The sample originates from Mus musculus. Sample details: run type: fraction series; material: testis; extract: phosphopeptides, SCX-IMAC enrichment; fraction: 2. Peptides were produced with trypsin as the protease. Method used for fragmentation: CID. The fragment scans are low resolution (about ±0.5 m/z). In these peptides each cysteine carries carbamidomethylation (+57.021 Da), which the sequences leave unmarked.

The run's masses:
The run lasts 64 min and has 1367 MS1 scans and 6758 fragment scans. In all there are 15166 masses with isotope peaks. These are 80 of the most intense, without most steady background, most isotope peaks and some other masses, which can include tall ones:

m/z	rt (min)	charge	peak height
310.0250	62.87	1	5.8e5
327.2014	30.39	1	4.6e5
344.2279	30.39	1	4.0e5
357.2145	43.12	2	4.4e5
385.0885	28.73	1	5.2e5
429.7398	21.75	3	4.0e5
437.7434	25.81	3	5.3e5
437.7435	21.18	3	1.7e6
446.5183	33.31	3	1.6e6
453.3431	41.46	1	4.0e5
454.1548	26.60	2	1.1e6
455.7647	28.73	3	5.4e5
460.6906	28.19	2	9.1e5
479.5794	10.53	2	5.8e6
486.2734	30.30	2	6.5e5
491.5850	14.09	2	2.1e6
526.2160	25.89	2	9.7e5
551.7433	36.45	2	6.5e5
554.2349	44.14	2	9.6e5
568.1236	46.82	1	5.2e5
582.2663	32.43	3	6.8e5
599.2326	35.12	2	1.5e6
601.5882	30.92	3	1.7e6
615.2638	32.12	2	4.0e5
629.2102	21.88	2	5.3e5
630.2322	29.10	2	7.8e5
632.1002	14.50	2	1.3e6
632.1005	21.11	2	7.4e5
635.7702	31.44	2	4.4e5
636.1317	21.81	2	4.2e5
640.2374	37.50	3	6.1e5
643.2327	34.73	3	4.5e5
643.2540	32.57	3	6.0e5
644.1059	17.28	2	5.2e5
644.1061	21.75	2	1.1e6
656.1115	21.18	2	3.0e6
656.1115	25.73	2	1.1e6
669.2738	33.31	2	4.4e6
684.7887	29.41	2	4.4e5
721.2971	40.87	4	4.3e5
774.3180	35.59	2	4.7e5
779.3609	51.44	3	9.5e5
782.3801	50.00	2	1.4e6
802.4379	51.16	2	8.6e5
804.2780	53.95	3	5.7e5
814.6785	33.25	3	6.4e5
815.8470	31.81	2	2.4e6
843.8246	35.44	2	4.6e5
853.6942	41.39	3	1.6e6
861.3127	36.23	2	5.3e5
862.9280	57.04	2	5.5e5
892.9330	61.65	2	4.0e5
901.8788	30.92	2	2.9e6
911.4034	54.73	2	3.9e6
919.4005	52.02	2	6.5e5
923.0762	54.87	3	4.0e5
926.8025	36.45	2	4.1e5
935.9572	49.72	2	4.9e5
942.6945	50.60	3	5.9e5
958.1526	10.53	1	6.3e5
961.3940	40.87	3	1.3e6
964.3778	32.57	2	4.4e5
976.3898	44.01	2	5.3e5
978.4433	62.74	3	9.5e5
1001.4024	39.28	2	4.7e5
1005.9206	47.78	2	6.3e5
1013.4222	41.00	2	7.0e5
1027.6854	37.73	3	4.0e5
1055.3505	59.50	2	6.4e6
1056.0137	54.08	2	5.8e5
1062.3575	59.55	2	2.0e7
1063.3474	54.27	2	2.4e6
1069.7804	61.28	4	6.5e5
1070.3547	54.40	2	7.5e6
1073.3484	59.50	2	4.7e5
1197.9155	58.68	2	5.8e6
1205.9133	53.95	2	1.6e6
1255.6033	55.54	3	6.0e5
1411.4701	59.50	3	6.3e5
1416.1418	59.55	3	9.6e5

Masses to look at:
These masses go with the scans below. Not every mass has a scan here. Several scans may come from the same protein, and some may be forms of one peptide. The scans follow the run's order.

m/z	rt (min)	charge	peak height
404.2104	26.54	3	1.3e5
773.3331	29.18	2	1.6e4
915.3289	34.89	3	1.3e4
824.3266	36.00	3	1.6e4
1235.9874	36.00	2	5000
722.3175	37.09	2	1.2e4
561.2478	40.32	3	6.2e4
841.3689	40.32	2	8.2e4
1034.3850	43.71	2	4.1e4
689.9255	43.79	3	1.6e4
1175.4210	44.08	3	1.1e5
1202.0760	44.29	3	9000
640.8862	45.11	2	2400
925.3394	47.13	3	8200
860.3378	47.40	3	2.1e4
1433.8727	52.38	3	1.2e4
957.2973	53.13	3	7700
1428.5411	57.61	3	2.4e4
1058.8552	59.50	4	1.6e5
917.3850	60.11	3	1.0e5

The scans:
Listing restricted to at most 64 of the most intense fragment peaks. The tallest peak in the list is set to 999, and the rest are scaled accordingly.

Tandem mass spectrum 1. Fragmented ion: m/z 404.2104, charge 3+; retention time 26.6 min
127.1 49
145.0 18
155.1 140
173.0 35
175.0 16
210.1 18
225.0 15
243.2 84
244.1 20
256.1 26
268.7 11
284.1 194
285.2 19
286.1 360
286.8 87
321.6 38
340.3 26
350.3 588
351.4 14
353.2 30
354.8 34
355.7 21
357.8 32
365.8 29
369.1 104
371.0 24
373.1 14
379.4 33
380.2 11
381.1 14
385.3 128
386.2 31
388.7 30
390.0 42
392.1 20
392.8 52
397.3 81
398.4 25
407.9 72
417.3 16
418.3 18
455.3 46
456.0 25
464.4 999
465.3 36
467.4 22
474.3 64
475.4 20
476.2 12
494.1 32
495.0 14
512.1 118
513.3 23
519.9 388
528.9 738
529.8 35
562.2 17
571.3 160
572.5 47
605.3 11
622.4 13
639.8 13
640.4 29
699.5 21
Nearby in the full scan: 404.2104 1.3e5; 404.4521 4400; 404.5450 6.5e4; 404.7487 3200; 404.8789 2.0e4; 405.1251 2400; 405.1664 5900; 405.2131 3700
Fragment matches: y5 474.3, y6 +P 571.3, y6^2+ 286.1, y8 +GA 699.5, y8^2+ 350.3, y9^2+ +D 407.9, y10^2+ +L 464.4, y11^2+ +E 528.9, y12^3+ +P 385.3, b2 +GP 155.1, b3 +E 284.1, b4 +L 397.3, b7 +DGA 640.4, b8^2+ +P 369.1, y11-H2O^2+ 519.9, a2 127.1, b4 13C 398.4, y5 13C 475.4, y6 13C 572.5
Interpretation: GPELDGAPGGGKR - near certain
Source protein: Protein RCC2 (Rcc2, Q8BK67)

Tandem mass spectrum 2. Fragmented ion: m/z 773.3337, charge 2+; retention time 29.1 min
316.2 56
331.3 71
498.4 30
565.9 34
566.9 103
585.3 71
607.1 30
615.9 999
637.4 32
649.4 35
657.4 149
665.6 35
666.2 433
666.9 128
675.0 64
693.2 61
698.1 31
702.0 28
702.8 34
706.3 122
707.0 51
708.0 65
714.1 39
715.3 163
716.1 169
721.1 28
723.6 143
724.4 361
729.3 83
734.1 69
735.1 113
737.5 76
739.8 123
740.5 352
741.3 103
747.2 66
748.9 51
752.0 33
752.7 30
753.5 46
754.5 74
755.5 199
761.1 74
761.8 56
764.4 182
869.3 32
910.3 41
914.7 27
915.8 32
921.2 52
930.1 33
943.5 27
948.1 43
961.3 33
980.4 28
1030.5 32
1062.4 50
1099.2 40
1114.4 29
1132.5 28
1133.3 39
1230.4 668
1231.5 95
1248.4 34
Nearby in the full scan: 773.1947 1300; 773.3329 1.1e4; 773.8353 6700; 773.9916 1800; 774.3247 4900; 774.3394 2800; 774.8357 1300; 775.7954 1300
Fragment matches: y3 +PSK 331.3, y4 +S(+79.97) 498.4, y5 +S 585.3, y9 1062.4, y11 +PA 1230.4, y11^2+ 615.9, y12^2+ +T 666.2, b3 +TLT 316.2, y11-H3PO4 1132.5, y11-H3PO4^2+ 566.9, y12-H2O^2+ 657.4, b9-H2O 943.5, b10-H2O 1030.5, parent-H3PO4^2+ 724.4, y11 13C 1231.5
Interpretation: TLTPANS(+79.97)PVSS(+79.97)PSK - very likely; else TLTPANS(+79.97)PVS(+79.97)SPSK - long shot
Source protein: Fizzy-related protein homolog (Fzr1, Q9R1K5)

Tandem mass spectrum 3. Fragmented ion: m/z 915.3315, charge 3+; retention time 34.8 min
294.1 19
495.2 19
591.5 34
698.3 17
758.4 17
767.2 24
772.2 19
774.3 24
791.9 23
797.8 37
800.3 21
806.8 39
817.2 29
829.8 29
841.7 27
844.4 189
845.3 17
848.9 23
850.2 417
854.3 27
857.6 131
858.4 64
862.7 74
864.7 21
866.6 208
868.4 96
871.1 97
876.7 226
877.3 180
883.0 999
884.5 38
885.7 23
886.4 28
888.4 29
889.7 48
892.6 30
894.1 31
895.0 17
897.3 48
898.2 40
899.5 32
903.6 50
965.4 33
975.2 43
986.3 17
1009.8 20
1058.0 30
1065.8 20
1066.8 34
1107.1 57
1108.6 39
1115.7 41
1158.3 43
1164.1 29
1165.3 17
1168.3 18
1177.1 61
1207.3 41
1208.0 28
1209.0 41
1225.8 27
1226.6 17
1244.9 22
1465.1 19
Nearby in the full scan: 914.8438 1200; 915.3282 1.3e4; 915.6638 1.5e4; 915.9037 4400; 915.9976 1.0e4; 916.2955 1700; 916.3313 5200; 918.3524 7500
Fragment matches: y7 868.4, y10^2+ +GKQ 591.5, y14^2+ 854.3, y19^2+ 1164.1, y20^2+ +S 1207.3, b7 698.3, b22^2+ 1225.8, y7-H2O 850.2, y21-H3PO4^2+ 1209.0, b17-H3PO4^2+ 889.7, b22-H3PO4^2+ 1177.1, parent-H3PO4^3+ 883.0
Interpretation: ASATSLS(+79.97)GS(+79.97)DS(+79.97)ETEGKQPCSDDFK - long shot; else ASATSLS(+79.97)GSDS(+79.97)ET(+79.97)EGKQPCSDDFK - long shot; else ASATSLS(+79.97)GS(+79.97)DSET(+79.97)EGKQPCSDDFK - long shot; else ASATSLSGS(+79.97)DS(+79.97)ET(+79.97)EGKQPCSDDFK - long shot
Source protein: Cap-specific mRNA (nucleoside-2'-O-)-methyltransferase 1 (Cmtr1, Q9DBC3), if the peptide is right

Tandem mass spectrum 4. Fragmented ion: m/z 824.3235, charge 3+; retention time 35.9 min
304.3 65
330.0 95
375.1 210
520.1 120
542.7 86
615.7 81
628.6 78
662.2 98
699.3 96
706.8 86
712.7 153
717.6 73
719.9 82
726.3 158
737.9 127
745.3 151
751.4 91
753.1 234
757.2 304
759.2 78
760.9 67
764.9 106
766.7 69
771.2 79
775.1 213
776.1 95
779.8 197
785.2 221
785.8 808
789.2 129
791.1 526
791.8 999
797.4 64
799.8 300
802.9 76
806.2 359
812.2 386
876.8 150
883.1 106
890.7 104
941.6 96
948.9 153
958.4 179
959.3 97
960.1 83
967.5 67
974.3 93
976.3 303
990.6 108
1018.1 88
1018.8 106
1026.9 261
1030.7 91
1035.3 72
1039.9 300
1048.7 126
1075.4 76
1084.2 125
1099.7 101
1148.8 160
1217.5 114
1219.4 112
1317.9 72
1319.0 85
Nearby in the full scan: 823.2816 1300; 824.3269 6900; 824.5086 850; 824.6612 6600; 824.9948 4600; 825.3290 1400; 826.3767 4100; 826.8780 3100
Fragment matches: y2 +ER 304.3, y3 +A 375.1, y6 +SSI 662.2, y8 +SG 806.2, y13^2+ 757.2, y17^2+ 976.3, y18^2+ +T 1026.9, b5 520.1, b7 +PQ 745.3, b9 +NV 958.4, b15^2+ 876.8, b17^2+ +GS 948.9, b21^2+ 1148.8, y8-NH3 789.2, y17-H2O^2+ 967.5, b13-H3PO4^2+ 719.9, b19-H2O^2+ 1039.9, b20-H3PO4^2+ 1035.3, b20-H2O^2+ 1075.4, b20^2+ or y10-H2O 1084.2, parent-H3PO4^3+ 791.8, b9 13C 959.3
Interpretation: SPAYTPQNVDS(+79.97)ES(+79.97)ESGSSIAER - likely; else SPAYTPQNVDSES(+79.97)ES(+79.97)GSSIAER - long shot; else SPAYTPQNVDS(+79.97)ESES(+79.97)GSSIAER - long shot
Source protein: Mediator of RNA polymerase II transcription subunit 1 (Med1, Q925J9)

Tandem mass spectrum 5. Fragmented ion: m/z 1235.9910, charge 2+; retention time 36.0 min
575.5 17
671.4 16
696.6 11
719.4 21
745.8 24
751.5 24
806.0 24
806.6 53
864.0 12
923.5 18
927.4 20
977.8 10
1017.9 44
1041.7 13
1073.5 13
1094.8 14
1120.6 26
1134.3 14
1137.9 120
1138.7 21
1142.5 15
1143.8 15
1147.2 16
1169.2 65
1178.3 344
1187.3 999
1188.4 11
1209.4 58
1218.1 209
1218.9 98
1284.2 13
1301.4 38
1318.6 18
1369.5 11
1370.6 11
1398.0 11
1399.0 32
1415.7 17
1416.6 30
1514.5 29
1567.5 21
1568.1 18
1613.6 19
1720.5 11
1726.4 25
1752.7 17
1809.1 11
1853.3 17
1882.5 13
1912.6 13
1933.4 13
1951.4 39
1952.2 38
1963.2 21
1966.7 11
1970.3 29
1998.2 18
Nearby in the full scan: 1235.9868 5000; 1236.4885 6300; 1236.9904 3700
Fragment matches: y7 719.4, y8 +S 806.6, b15 1752.7, y14-H3PO4 1514.5, y17-H3PO4^2+ 927.4, y18-H2O^2+ 1017.9, b11-H3PO4 1142.5, b14-H3PO4 1567.5, parent-H3PO4^2+ 1187.3
Interpretation: SPAYTPQNVDS(+79.97)ES(+79.97)ESGSSIAER - likely; else SPAYT(+79.97)PQNVDSES(+79.97)ESGSSIAER - long shot; else SPAYTPQNVDS(+79.97)ESES(+79.97)GSSIAER - long shot
Source protein: Mediator of RNA polymerase II transcription subunit 1 (Med1, Q925J9)

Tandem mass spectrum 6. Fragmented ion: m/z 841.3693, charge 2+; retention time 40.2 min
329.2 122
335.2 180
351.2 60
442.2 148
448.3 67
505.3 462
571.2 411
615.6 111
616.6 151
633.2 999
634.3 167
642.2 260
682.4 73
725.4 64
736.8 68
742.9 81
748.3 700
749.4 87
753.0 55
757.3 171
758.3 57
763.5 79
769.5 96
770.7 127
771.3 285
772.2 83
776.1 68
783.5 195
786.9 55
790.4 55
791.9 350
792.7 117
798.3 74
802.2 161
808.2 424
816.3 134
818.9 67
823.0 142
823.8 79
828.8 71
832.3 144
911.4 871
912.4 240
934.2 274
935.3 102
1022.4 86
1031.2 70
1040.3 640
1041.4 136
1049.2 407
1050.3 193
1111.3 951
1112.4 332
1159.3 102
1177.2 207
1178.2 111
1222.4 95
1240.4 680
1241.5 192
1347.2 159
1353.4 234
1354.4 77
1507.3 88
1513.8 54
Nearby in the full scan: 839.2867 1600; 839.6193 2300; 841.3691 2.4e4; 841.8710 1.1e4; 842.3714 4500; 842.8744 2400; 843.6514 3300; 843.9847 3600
Fragment matches: y2 +CR 335.2, y3 +L 448.3, y4 +G 505.3, y5 +Q 633.2, y6 +D 748.3, y7 +Y 911.4, y8 +E 1040.3, y9 +A 1111.3, y10 +E 1240.4, y11 +L 1353.4, y12 +C 1513.8, y12^2+ 757.3, b3 +PAC 329.2, b4 +L 442.2, b5 +E 571.2, b6 +A 642.2, b7 +E 771.3, b8 +Y 934.2, b9 +D 1049.2, b10 +Q 1177.2, y8-H2O 1022.4, y10-H2O 1222.4, b9-H2O 1031.2, b10-H2O 1159.3, parent-H2O^2+ 832.3, y5 13C 634.3, y6 13C 749.4, b7 13C 772.2, y7 13C 912.4, b8 13C 935.3, y8 13C 1041.4, b9 13C 1050.3, y9 13C 1112.4, b10 13C 1178.2, y10 13C 1241.5, y11 13C 1354.4
Interpretation: PACLEAEYDQGLCR - near certain
Source protein: Non-structural maintenance of chromosomes element 4 (Nsmce4a, G3XA30)

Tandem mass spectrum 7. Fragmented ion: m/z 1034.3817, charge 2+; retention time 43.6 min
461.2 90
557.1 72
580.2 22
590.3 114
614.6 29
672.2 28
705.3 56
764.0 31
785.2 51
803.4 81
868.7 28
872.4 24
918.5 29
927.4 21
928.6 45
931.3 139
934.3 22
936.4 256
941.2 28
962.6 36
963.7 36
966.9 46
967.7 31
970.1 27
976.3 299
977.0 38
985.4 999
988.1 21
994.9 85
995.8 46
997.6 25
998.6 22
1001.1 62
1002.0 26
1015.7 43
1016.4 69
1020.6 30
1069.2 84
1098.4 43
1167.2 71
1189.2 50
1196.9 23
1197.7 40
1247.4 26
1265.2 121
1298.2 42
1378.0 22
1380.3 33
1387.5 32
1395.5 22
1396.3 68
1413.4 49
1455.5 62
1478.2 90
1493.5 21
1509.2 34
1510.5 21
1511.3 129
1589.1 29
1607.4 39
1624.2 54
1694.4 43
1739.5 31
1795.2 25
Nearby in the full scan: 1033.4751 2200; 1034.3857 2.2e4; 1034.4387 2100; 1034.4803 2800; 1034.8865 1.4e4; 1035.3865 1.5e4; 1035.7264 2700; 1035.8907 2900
Fragment matches: y4 461.2, y5 +E 590.3, y6 +D 705.3, y8 +PE 931.3, y9 +S(+79.97) 1098.4, y10 +S(+79.97) 1265.2, y11 +M 1396.3, y12 +D 1511.3, y14 +DL 1739.5, y15^2+ +Q 934.3, b5 557.1, b6 +D 672.2, b7 +M 803.4, b8 +S(+79.97) 970.1, b12 1478.2, y10-H3PO4 1167.2, y11-H3PO4 1298.2, y12-H3PO4 1413.4, b7-H2O 785.2, b8-H3PO4 872.4, b12-H3PO4 1380.3, b15-H3PO4 1694.4, parent-H3PO4^2+ 985.4
Interpretation: SLQDLDMS(+79.97)S(+79.97)PEDEGQTR - near certain
Source protein: Bromodomain-containing protein 7 (Brd7, O88665)

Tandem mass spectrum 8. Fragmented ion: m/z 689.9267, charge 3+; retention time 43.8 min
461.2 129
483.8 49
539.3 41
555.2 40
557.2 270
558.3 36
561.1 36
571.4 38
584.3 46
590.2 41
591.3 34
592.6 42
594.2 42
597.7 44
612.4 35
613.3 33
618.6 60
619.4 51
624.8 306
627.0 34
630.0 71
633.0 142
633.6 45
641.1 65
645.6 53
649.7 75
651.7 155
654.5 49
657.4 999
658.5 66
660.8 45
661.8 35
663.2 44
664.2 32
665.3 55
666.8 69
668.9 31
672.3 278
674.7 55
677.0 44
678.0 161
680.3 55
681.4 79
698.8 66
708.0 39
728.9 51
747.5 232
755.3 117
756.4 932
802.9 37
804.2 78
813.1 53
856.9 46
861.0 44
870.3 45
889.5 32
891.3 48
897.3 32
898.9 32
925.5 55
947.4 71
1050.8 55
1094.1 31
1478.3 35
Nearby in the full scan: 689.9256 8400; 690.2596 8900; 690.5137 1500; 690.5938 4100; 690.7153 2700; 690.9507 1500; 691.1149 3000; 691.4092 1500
The same neutral mass as scan 7, in a different charge state and at about the same time. The peaks in common include scan 7's b5, b6, b12, y4 and y5.
Fragment matches: y4 461.2, y5 +E 590.2, y11^2+ 698.8, y12^2+ +D 756.4, y14^2+ +DL 870.3, b5 557.2, b6 +D 672.3, b12 1478.3, b16^2+ 947.4, y10-H3PO4^2+ 584.3, y11-H3PO4^2+ 649.7, y12-H2O^2+ 747.5, b5-H2O 539.3, b13-H3PO4^2+ 755.3, y10^2+ or b11-H3PO4^2+ 633.0, parent-H3PO4^3+ 657.4, b5 13C 558.3
Interpretation: SLQDLDMS(+79.97)S(+79.97)PEDEGQTR - very likely
Source protein: Bromodomain-containing protein 7 (Brd7, O88665)

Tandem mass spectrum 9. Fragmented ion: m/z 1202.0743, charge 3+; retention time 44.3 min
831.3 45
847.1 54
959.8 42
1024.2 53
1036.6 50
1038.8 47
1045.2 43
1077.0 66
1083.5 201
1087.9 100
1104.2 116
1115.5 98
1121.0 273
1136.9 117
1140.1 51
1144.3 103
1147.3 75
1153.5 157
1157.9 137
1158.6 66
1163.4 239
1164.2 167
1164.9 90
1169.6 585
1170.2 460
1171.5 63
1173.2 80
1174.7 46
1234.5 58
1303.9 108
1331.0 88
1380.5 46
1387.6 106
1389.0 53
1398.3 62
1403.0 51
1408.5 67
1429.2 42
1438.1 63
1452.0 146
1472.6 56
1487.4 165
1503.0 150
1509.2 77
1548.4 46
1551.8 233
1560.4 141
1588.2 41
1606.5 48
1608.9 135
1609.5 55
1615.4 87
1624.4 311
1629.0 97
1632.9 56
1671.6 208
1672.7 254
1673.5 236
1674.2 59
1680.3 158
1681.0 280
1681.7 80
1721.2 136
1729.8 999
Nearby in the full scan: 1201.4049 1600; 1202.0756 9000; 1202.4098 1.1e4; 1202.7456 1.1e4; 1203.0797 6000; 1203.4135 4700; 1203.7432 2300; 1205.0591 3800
Fragment matches: y17^2+ 1024.2, y21^2+ 1331.0, y22^2+ +L 1387.6, y24^2+ +GL 1472.6, b8 831.3, b21^2+ 1303.9, b24^2+ +T(+79.97)DA 1487.4, b25^2+ +E 1551.8, b26^2+ +D 1608.9, b29^2+ +GAL 1729.8, b29^3+ 1153.5, b19-H2O^2+ 1173.2, b23-H3PO4^2+ 1403.0, b24-H3PO4^2+ 1438.1, b26-H3PO4^2+ 1560.4, b28-H3PO4^2+ 1624.4, b29-H3PO4^2+ 1681.0, a11 1234.5, parent-H3PO4^3+ 1169.6
Interpretation: DDGDEEGLLT(+79.97)HS(+79.97)EEELEHS(+79.97)QDT(+79.97)DAEDGALQ - likely
Source protein: RNA-binding protein Raly (Raly, Q64012), if the peptide is right

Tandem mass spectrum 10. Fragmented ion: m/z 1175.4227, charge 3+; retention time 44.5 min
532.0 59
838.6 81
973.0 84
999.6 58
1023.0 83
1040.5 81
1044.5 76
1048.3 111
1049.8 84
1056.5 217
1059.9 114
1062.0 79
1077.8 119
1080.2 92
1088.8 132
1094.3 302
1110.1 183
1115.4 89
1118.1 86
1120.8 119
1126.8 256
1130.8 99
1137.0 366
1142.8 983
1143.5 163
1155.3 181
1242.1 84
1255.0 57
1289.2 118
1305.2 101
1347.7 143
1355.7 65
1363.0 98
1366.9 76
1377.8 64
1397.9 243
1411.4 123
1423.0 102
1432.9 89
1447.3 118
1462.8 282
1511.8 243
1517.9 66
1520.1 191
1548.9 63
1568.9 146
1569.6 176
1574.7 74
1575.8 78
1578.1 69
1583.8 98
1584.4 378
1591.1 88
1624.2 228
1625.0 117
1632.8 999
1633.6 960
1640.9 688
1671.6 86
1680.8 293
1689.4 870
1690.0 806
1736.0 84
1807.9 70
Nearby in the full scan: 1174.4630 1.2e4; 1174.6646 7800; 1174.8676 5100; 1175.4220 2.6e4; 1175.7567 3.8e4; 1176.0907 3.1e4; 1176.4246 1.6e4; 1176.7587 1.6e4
Fragment matches: y18^2+ 1048.3, y22^2+ 1347.7, y24^2+ +GL 1432.9, y29^3+ 1137.0, b5 532.0, b24^2+ 1447.3, b25^2+ +E 1511.8, b26^2+ +D 1568.9, b28^2+ +GA 1632.8, b29^2+ +L 1689.4, y18-H3PO4^2+ 999.6, y21-H3PO4^2+ 1242.1, b18-H3PO4^2+ 1049.8, b22-H3PO4^2+ 1305.2, b24-H3PO4^2+ 1397.9, b25-H3PO4^2+ 1462.8, b26-H3PO4^2+ 1520.1, b27-H3PO4^2+ 1548.9, b28-H3PO4^2+ 1584.4, b28-H2O^2+ 1624.2, b29-H3PO4^2+ 1640.9, b29-H2O^2+ 1680.8, b29-H3PO4^3+ 1094.3, b12-H2O or b23^2+ 1411.4, parent-H3PO4^3+ 1142.8
Interpretation: DDGDEEGLLT(+79.97)HS(+79.97)EEELEHS(+79.97)QDTDAEDGALQ - long shot; else DDGDEEGLLTHS(+79.97)EEELEHS(+79.97)QDT(+79.97)DAEDGALQ - long shot; else DDGDEEGLLT(+79.97)HS(+79.97)EEELEHSQDT(+79.97)DAEDGALQ - long shot; else DDGDEEGLLT(+79.97)HSEEELEHS(+79.97)QDT(+79.97)DAEDGALQ - long shot
Source protein: RNA-binding protein Raly (Raly, Q64012)

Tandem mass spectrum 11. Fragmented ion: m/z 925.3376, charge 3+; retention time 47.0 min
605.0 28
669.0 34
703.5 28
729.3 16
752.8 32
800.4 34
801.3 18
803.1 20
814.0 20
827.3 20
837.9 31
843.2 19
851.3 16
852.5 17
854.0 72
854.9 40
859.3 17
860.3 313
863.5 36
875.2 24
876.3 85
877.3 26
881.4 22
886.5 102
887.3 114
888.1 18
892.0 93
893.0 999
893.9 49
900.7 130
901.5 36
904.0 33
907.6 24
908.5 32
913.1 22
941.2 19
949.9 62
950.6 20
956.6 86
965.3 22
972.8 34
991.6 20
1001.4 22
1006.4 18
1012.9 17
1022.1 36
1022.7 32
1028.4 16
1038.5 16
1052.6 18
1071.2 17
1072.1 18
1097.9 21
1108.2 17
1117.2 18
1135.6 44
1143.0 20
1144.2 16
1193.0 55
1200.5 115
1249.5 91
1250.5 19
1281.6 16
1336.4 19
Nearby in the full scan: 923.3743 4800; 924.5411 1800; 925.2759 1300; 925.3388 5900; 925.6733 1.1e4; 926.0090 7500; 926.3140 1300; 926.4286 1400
Fragment matches: y12^2+ 669.0, y15^2+ +GNS(+79.97) 837.9, y17^2+ +GS(+79.97) 949.9, y21^2+ 1193.0, b7 876.3, y8-H3PO4 863.5, y13-H3PO4^2+ 703.5, y17-H3PO4^2+ 900.7, y18-H3PO4^2+ 965.3, y19-H3PO4^2+ 1022.1, parent-H3PO4^3+ 893.0, b7 13C 877.3
Interpretation: LYLDELEGS(+79.97)GNS(+79.97)GASCKDSS(+79.97)GEMK - long shot; else LYLDELEGS(+79.97)GNS(+79.97)GASCKDS(+79.97)SGEMK - long shot; else LYLDELEGS(+79.97)GNS(+79.97)GAS(+79.97)CKDSSGEMK - long shot; else LYLDELEGS(+79.97)GNSGAS(+79.97)CKDSS(+79.97)GEMK - long shot
Source protein: Golgi-associated PDZ and coiled-coil motif-containing protein (Gopc, Q8BH60), if the peptide is right

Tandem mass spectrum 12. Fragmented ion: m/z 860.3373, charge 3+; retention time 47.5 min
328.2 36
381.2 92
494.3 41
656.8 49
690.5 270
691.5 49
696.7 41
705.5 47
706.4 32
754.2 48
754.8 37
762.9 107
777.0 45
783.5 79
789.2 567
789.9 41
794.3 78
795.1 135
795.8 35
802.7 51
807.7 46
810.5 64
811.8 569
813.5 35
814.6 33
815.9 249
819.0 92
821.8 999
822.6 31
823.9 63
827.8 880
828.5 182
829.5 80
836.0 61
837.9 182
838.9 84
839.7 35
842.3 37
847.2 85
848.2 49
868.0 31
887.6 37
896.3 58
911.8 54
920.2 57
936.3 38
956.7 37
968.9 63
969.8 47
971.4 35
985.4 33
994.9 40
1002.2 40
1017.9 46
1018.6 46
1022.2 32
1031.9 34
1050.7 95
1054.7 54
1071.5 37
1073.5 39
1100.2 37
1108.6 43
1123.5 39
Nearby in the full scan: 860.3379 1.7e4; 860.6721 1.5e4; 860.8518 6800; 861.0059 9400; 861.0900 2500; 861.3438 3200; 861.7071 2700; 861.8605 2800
Fragment matches: y3 +SFK 381.2, y4 +I 494.3, y6 +PV 690.5, y7 +V 789.2, y17^2+ 1017.9, b13^2+ 754.8, y12-H3PO4^2+ 656.8, b8-H2O 828.5, b15-H3PO4^2+ 847.2, b19-H3PO4^2+ 1050.7, parent-H3PO4^3+ 827.8, y6 13C 691.5, b8-H2O 13C 829.5
Interpretation: ESEAQDSVS(+79.97)RGS(+79.97)DDS(+79.97)VPVISFK - toss-up; else ESEAQDS(+79.97)VSRGS(+79.97)DDS(+79.97)VPVISFK - long shot; else ESEAQDS(+79.97)VS(+79.97)RGSDDS(+79.97)VPVISFK - long shot
Source protein: Ribosomal protein S6 kinase delta-1 (Rps6kc1, Q8BLK9), if the peptide is right

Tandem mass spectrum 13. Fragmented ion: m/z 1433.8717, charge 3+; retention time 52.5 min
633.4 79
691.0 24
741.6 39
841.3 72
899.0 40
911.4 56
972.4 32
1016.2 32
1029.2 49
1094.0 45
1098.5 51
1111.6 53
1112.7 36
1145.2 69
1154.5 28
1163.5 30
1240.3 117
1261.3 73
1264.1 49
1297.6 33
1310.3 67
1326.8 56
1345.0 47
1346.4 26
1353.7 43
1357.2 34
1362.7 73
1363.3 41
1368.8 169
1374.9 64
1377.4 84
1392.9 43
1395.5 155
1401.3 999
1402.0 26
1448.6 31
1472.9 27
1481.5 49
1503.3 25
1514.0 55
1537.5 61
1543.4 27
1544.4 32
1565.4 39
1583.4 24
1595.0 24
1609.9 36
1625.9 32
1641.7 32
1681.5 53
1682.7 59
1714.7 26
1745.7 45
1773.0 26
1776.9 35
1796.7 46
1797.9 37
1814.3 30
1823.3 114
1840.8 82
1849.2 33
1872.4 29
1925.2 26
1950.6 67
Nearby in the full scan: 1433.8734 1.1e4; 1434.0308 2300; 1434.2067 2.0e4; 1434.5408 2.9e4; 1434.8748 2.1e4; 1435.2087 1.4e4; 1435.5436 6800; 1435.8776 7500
Compared with scan 6, the neutral mass is about 2617.87 Da heavier. Shared peaks include scan 6's y7, y9, y10 and y11.
Fragment matches: y7 911.4, y9 +AE 1111.6, y10 +E 1240.3, y11 +L 1353.7, y15 1796.7, y31^2+ 1872.4, b7 741.6, b10 +LED 1098.5, b27^2+ 1595.0, b30^2+ +AEY 1776.9, y31-H3PO4^2+ 1823.3, b22-H3PO4^2+ 1261.3, b24-H3PO4^2+ 1345.0, b26-H3PO4^2+ 1481.5, b32-H3PO4^2+ 1849.2, parent-H3PO4^3+ 1401.3, y9 13C 1112.7, y15 13C 1797.9
Interpretation: EAAERPSLEDS(+79.97)DLS(+79.97)DS(+79.97)GDELM(+15.99)DPACLEAEYDQGLCR - likely; else EAAERPS(+79.97)LEDSDLS(+79.97)DS(+79.97)GDELM(+15.99)DPACLEAEYDQGLCR - long shot
Source protein: Non-structural maintenance of chromosomes element 4 (Nsmce4a, G3XA30)

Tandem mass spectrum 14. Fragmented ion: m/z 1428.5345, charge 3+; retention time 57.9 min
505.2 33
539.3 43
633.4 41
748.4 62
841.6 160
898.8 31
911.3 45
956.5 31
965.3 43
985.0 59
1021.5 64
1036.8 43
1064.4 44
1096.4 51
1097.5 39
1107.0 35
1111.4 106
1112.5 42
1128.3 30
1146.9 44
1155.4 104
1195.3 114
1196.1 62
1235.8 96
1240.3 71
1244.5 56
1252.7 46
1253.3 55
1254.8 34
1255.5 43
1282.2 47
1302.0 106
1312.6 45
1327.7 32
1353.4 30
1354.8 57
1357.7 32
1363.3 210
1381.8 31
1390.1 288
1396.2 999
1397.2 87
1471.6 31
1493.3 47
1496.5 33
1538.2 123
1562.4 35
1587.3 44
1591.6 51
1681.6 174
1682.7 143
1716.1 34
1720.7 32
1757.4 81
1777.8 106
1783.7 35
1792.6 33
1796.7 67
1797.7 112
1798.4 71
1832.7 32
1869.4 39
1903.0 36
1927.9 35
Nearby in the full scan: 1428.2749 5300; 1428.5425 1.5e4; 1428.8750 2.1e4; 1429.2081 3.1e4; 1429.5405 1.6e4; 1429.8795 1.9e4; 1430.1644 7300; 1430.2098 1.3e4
Fragment matches: y4 505.2, y5 +Q 633.4, y7 +YD 911.3, y9 +AE 1111.4, y10 +E 1240.3, y11 +L 1353.4, y14 +PAC 1681.6, y14^2+ 841.6, y15 +D 1796.7, y15^2+ 898.8, y16 +M 1927.9, y22^2+ 1312.6, b21^2+ 1244.5, b22^2+ +D 1302.0, b27^2+ 1587.3, y12-NH3 1496.5, y24-H3PO4^2+ 1363.3, b5-H2O 539.3, b9-H3PO4 965.3, b15-H2O 1757.4, b21-H3PO4^2+ 1195.3, b27-H3PO4^2+ 1538.2, b21-NH3^2+ or b21-H2O^2+ 1235.8, parent-H3PO4^3+ 1396.2, y9 13C 1112.5, y14 13C 1682.7
Interpretation: EAAERPS(+79.97)LEDS(+79.97)DLSDS(+79.97)GDELMDPACLEAEYDQGLCR - long shot; else EAAERPS(+79.97)LEDSDLS(+79.97)DS(+79.97)GDELMDPACLEAEYDQGLCR - long shot; else EAAERPSLEDS(+79.97)DLS(+79.97)DS(+79.97)GDELMDPACLEAEYDQGLCR - long shot; else EAAERPS(+79.97)LEDS(+79.97)DLS(+79.97)DSGDELMDPACLEAEYDQGLCR - long shot
Source protein: Non-structural maintenance of chromosomes element 4 (Nsmce4a, G3XA30), if the peptide is right

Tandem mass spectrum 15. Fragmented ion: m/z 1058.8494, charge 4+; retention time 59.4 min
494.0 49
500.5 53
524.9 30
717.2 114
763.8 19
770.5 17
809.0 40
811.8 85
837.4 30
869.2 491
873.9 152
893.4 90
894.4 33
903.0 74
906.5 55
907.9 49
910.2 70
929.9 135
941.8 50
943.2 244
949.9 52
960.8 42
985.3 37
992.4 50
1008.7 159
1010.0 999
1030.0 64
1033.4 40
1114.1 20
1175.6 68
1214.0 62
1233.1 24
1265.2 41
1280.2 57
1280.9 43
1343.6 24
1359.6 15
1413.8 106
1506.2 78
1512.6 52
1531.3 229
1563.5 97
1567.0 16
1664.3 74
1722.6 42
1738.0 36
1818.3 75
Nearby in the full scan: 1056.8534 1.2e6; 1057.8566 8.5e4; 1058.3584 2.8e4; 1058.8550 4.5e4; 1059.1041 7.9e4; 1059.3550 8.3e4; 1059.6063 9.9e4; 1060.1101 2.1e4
Fragment matches: none made
Interpretation: no peptide assigned

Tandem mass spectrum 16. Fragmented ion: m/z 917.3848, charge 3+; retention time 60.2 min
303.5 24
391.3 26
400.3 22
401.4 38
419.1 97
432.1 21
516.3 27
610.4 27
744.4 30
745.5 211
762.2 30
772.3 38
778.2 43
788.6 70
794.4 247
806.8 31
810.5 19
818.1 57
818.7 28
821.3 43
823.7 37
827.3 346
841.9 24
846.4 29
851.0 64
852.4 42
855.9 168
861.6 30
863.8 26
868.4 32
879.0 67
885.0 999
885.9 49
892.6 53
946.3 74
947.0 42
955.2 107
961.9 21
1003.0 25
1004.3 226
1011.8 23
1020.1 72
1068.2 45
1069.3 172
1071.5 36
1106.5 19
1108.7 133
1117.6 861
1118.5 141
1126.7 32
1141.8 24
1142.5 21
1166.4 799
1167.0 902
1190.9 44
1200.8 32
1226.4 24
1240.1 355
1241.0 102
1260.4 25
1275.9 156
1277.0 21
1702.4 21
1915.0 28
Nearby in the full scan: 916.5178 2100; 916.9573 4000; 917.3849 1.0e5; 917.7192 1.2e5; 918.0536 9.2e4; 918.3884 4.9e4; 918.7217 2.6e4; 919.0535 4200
Fragment matches: y3 +KPR 400.3, y6 +QS(+79.97)V 794.4, y14^2+ 855.9, y16^2+ +S(+79.97)E 1004.3, y19^2+ +PDL 1166.4, y21^2+ +AF 1275.9, y21^3+ 851.0, b4 419.1, b5 +P 516.3, b7 +DL 744.4, y9-H3PO4 1071.5, y10-H3PO4 1200.8, y14-H3PO4^2+ 806.8, y16-H3PO4^2+ 955.2, y18-H3PO4^2+ 1069.3, y21-H3PO4^2+ 1226.4, a4 391.3, y19-H3PO4^3+ or y18^3+ 745.5, y13^2+ or y20^3+ 827.3, y20^2+ or b21^2+ 1240.1, parent-H3PO4^3+ 885.0
Interpretation: SLAFPDLS(+79.97)EGS(+79.97)STEDLFQS(+79.97)VKPR - long shot; else SLAFPDLS(+79.97)EGSS(+79.97)TEDLFQS(+79.97)VKPR - long shot; else SLAFPDLS(+79.97)EGS(+79.97)S(+79.97)TEDLFQSVKPR - long shot; else SLAFPDLS(+79.97)EGSS(+79.97)T(+79.97)EDLFQSVKPR - long shot
Source protein: WASH complex subunit 2 (Washc2, Q6PGL7), if the peptide is right

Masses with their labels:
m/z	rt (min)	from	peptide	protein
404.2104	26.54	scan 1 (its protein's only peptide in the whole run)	GPELDGAPGGGKR	Rcc2 (rests on one peptide)
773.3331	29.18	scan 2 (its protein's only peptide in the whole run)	TLTPANS(+79.97)PVSS(+79.97)PSK (site uncertain)	Fzr1 (rests on one peptide)
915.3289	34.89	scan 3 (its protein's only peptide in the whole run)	ASATSLS(+79.97)GS(+79.97)DS(+79.97)ETEGKQPCSDDFK (only a guess)	Cmtr1, if the peptide is right (rests on one peptide)
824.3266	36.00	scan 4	SPAYTPQNVDS(+79.97)ES(+79.97)ESGSSIAER (site uncertain)	Med1
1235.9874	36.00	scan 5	SPAYTPQNVDS(+79.97)ES(+79.97)ESGSSIAER (site uncertain)	Med1
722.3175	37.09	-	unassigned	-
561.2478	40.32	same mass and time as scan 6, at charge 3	PACLEAEYDQGLCR	Nsmce4a
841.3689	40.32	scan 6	PACLEAEYDQGLCR	Nsmce4a
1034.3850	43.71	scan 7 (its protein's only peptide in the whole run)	SLQDLDMS(+79.97)S(+79.97)PEDEGQTR	Brd7 (rests on one peptide)
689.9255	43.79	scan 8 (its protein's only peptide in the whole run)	SLQDLDMS(+79.97)S(+79.97)PEDEGQTR	Brd7 (rests on one peptide)
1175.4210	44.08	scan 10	DDGDEEGLLT(+79.97)HS(+79.97)EEELEHS(+79.97)QDTDAEDGALQ (site uncertain)	Raly
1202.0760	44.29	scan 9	DDGDEEGLLT(+79.97)HS(+79.97)EEELEHS(+79.97)QDT(+79.97)DAEDGALQ (uncertain)	Raly, if the peptide is right
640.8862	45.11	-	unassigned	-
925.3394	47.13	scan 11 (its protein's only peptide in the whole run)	LYLDELEGS(+79.97)GNS(+79.97)GASCKDSS(+79.97)GEMK (only a guess)	Gopc, if the peptide is right (rests on one peptide)
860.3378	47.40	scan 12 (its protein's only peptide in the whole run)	ESEAQDSVS(+79.97)RGS(+79.97)DDS(+79.97)VPVISFK (only a guess)	Rps6kc1, if the peptide is right (rests on one peptide)
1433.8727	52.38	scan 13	EAAERPSLEDS(+79.97)DLS(+79.97)DS(+79.97)GDELM(+15.99)DPACLEAEYDQGLCR (site uncertain)	Nsmce4a
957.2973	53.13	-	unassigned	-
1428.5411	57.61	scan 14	EAAERPS(+79.97)LEDS(+79.97)DLSDS(+79.97)GDELMDPACLEAEYDQGLCR (only a guess)	Nsmce4a, if the peptide is right
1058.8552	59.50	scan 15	unassigned	-
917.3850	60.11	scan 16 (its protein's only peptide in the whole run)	SLAFPDLS(+79.97)EGS(+79.97)STEDLFQS(+79.97)VKPR (only a guess)	Washc2, if the peptide is right (rests on one peptide)

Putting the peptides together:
- Scans 6 and 13: 2 peptides of Non-structural maintenance of chromosomes element 4 (Nsmce4a, G3XA30). These scans cover residues 45-80 of its 381 residues. Scan 14 may belong here too.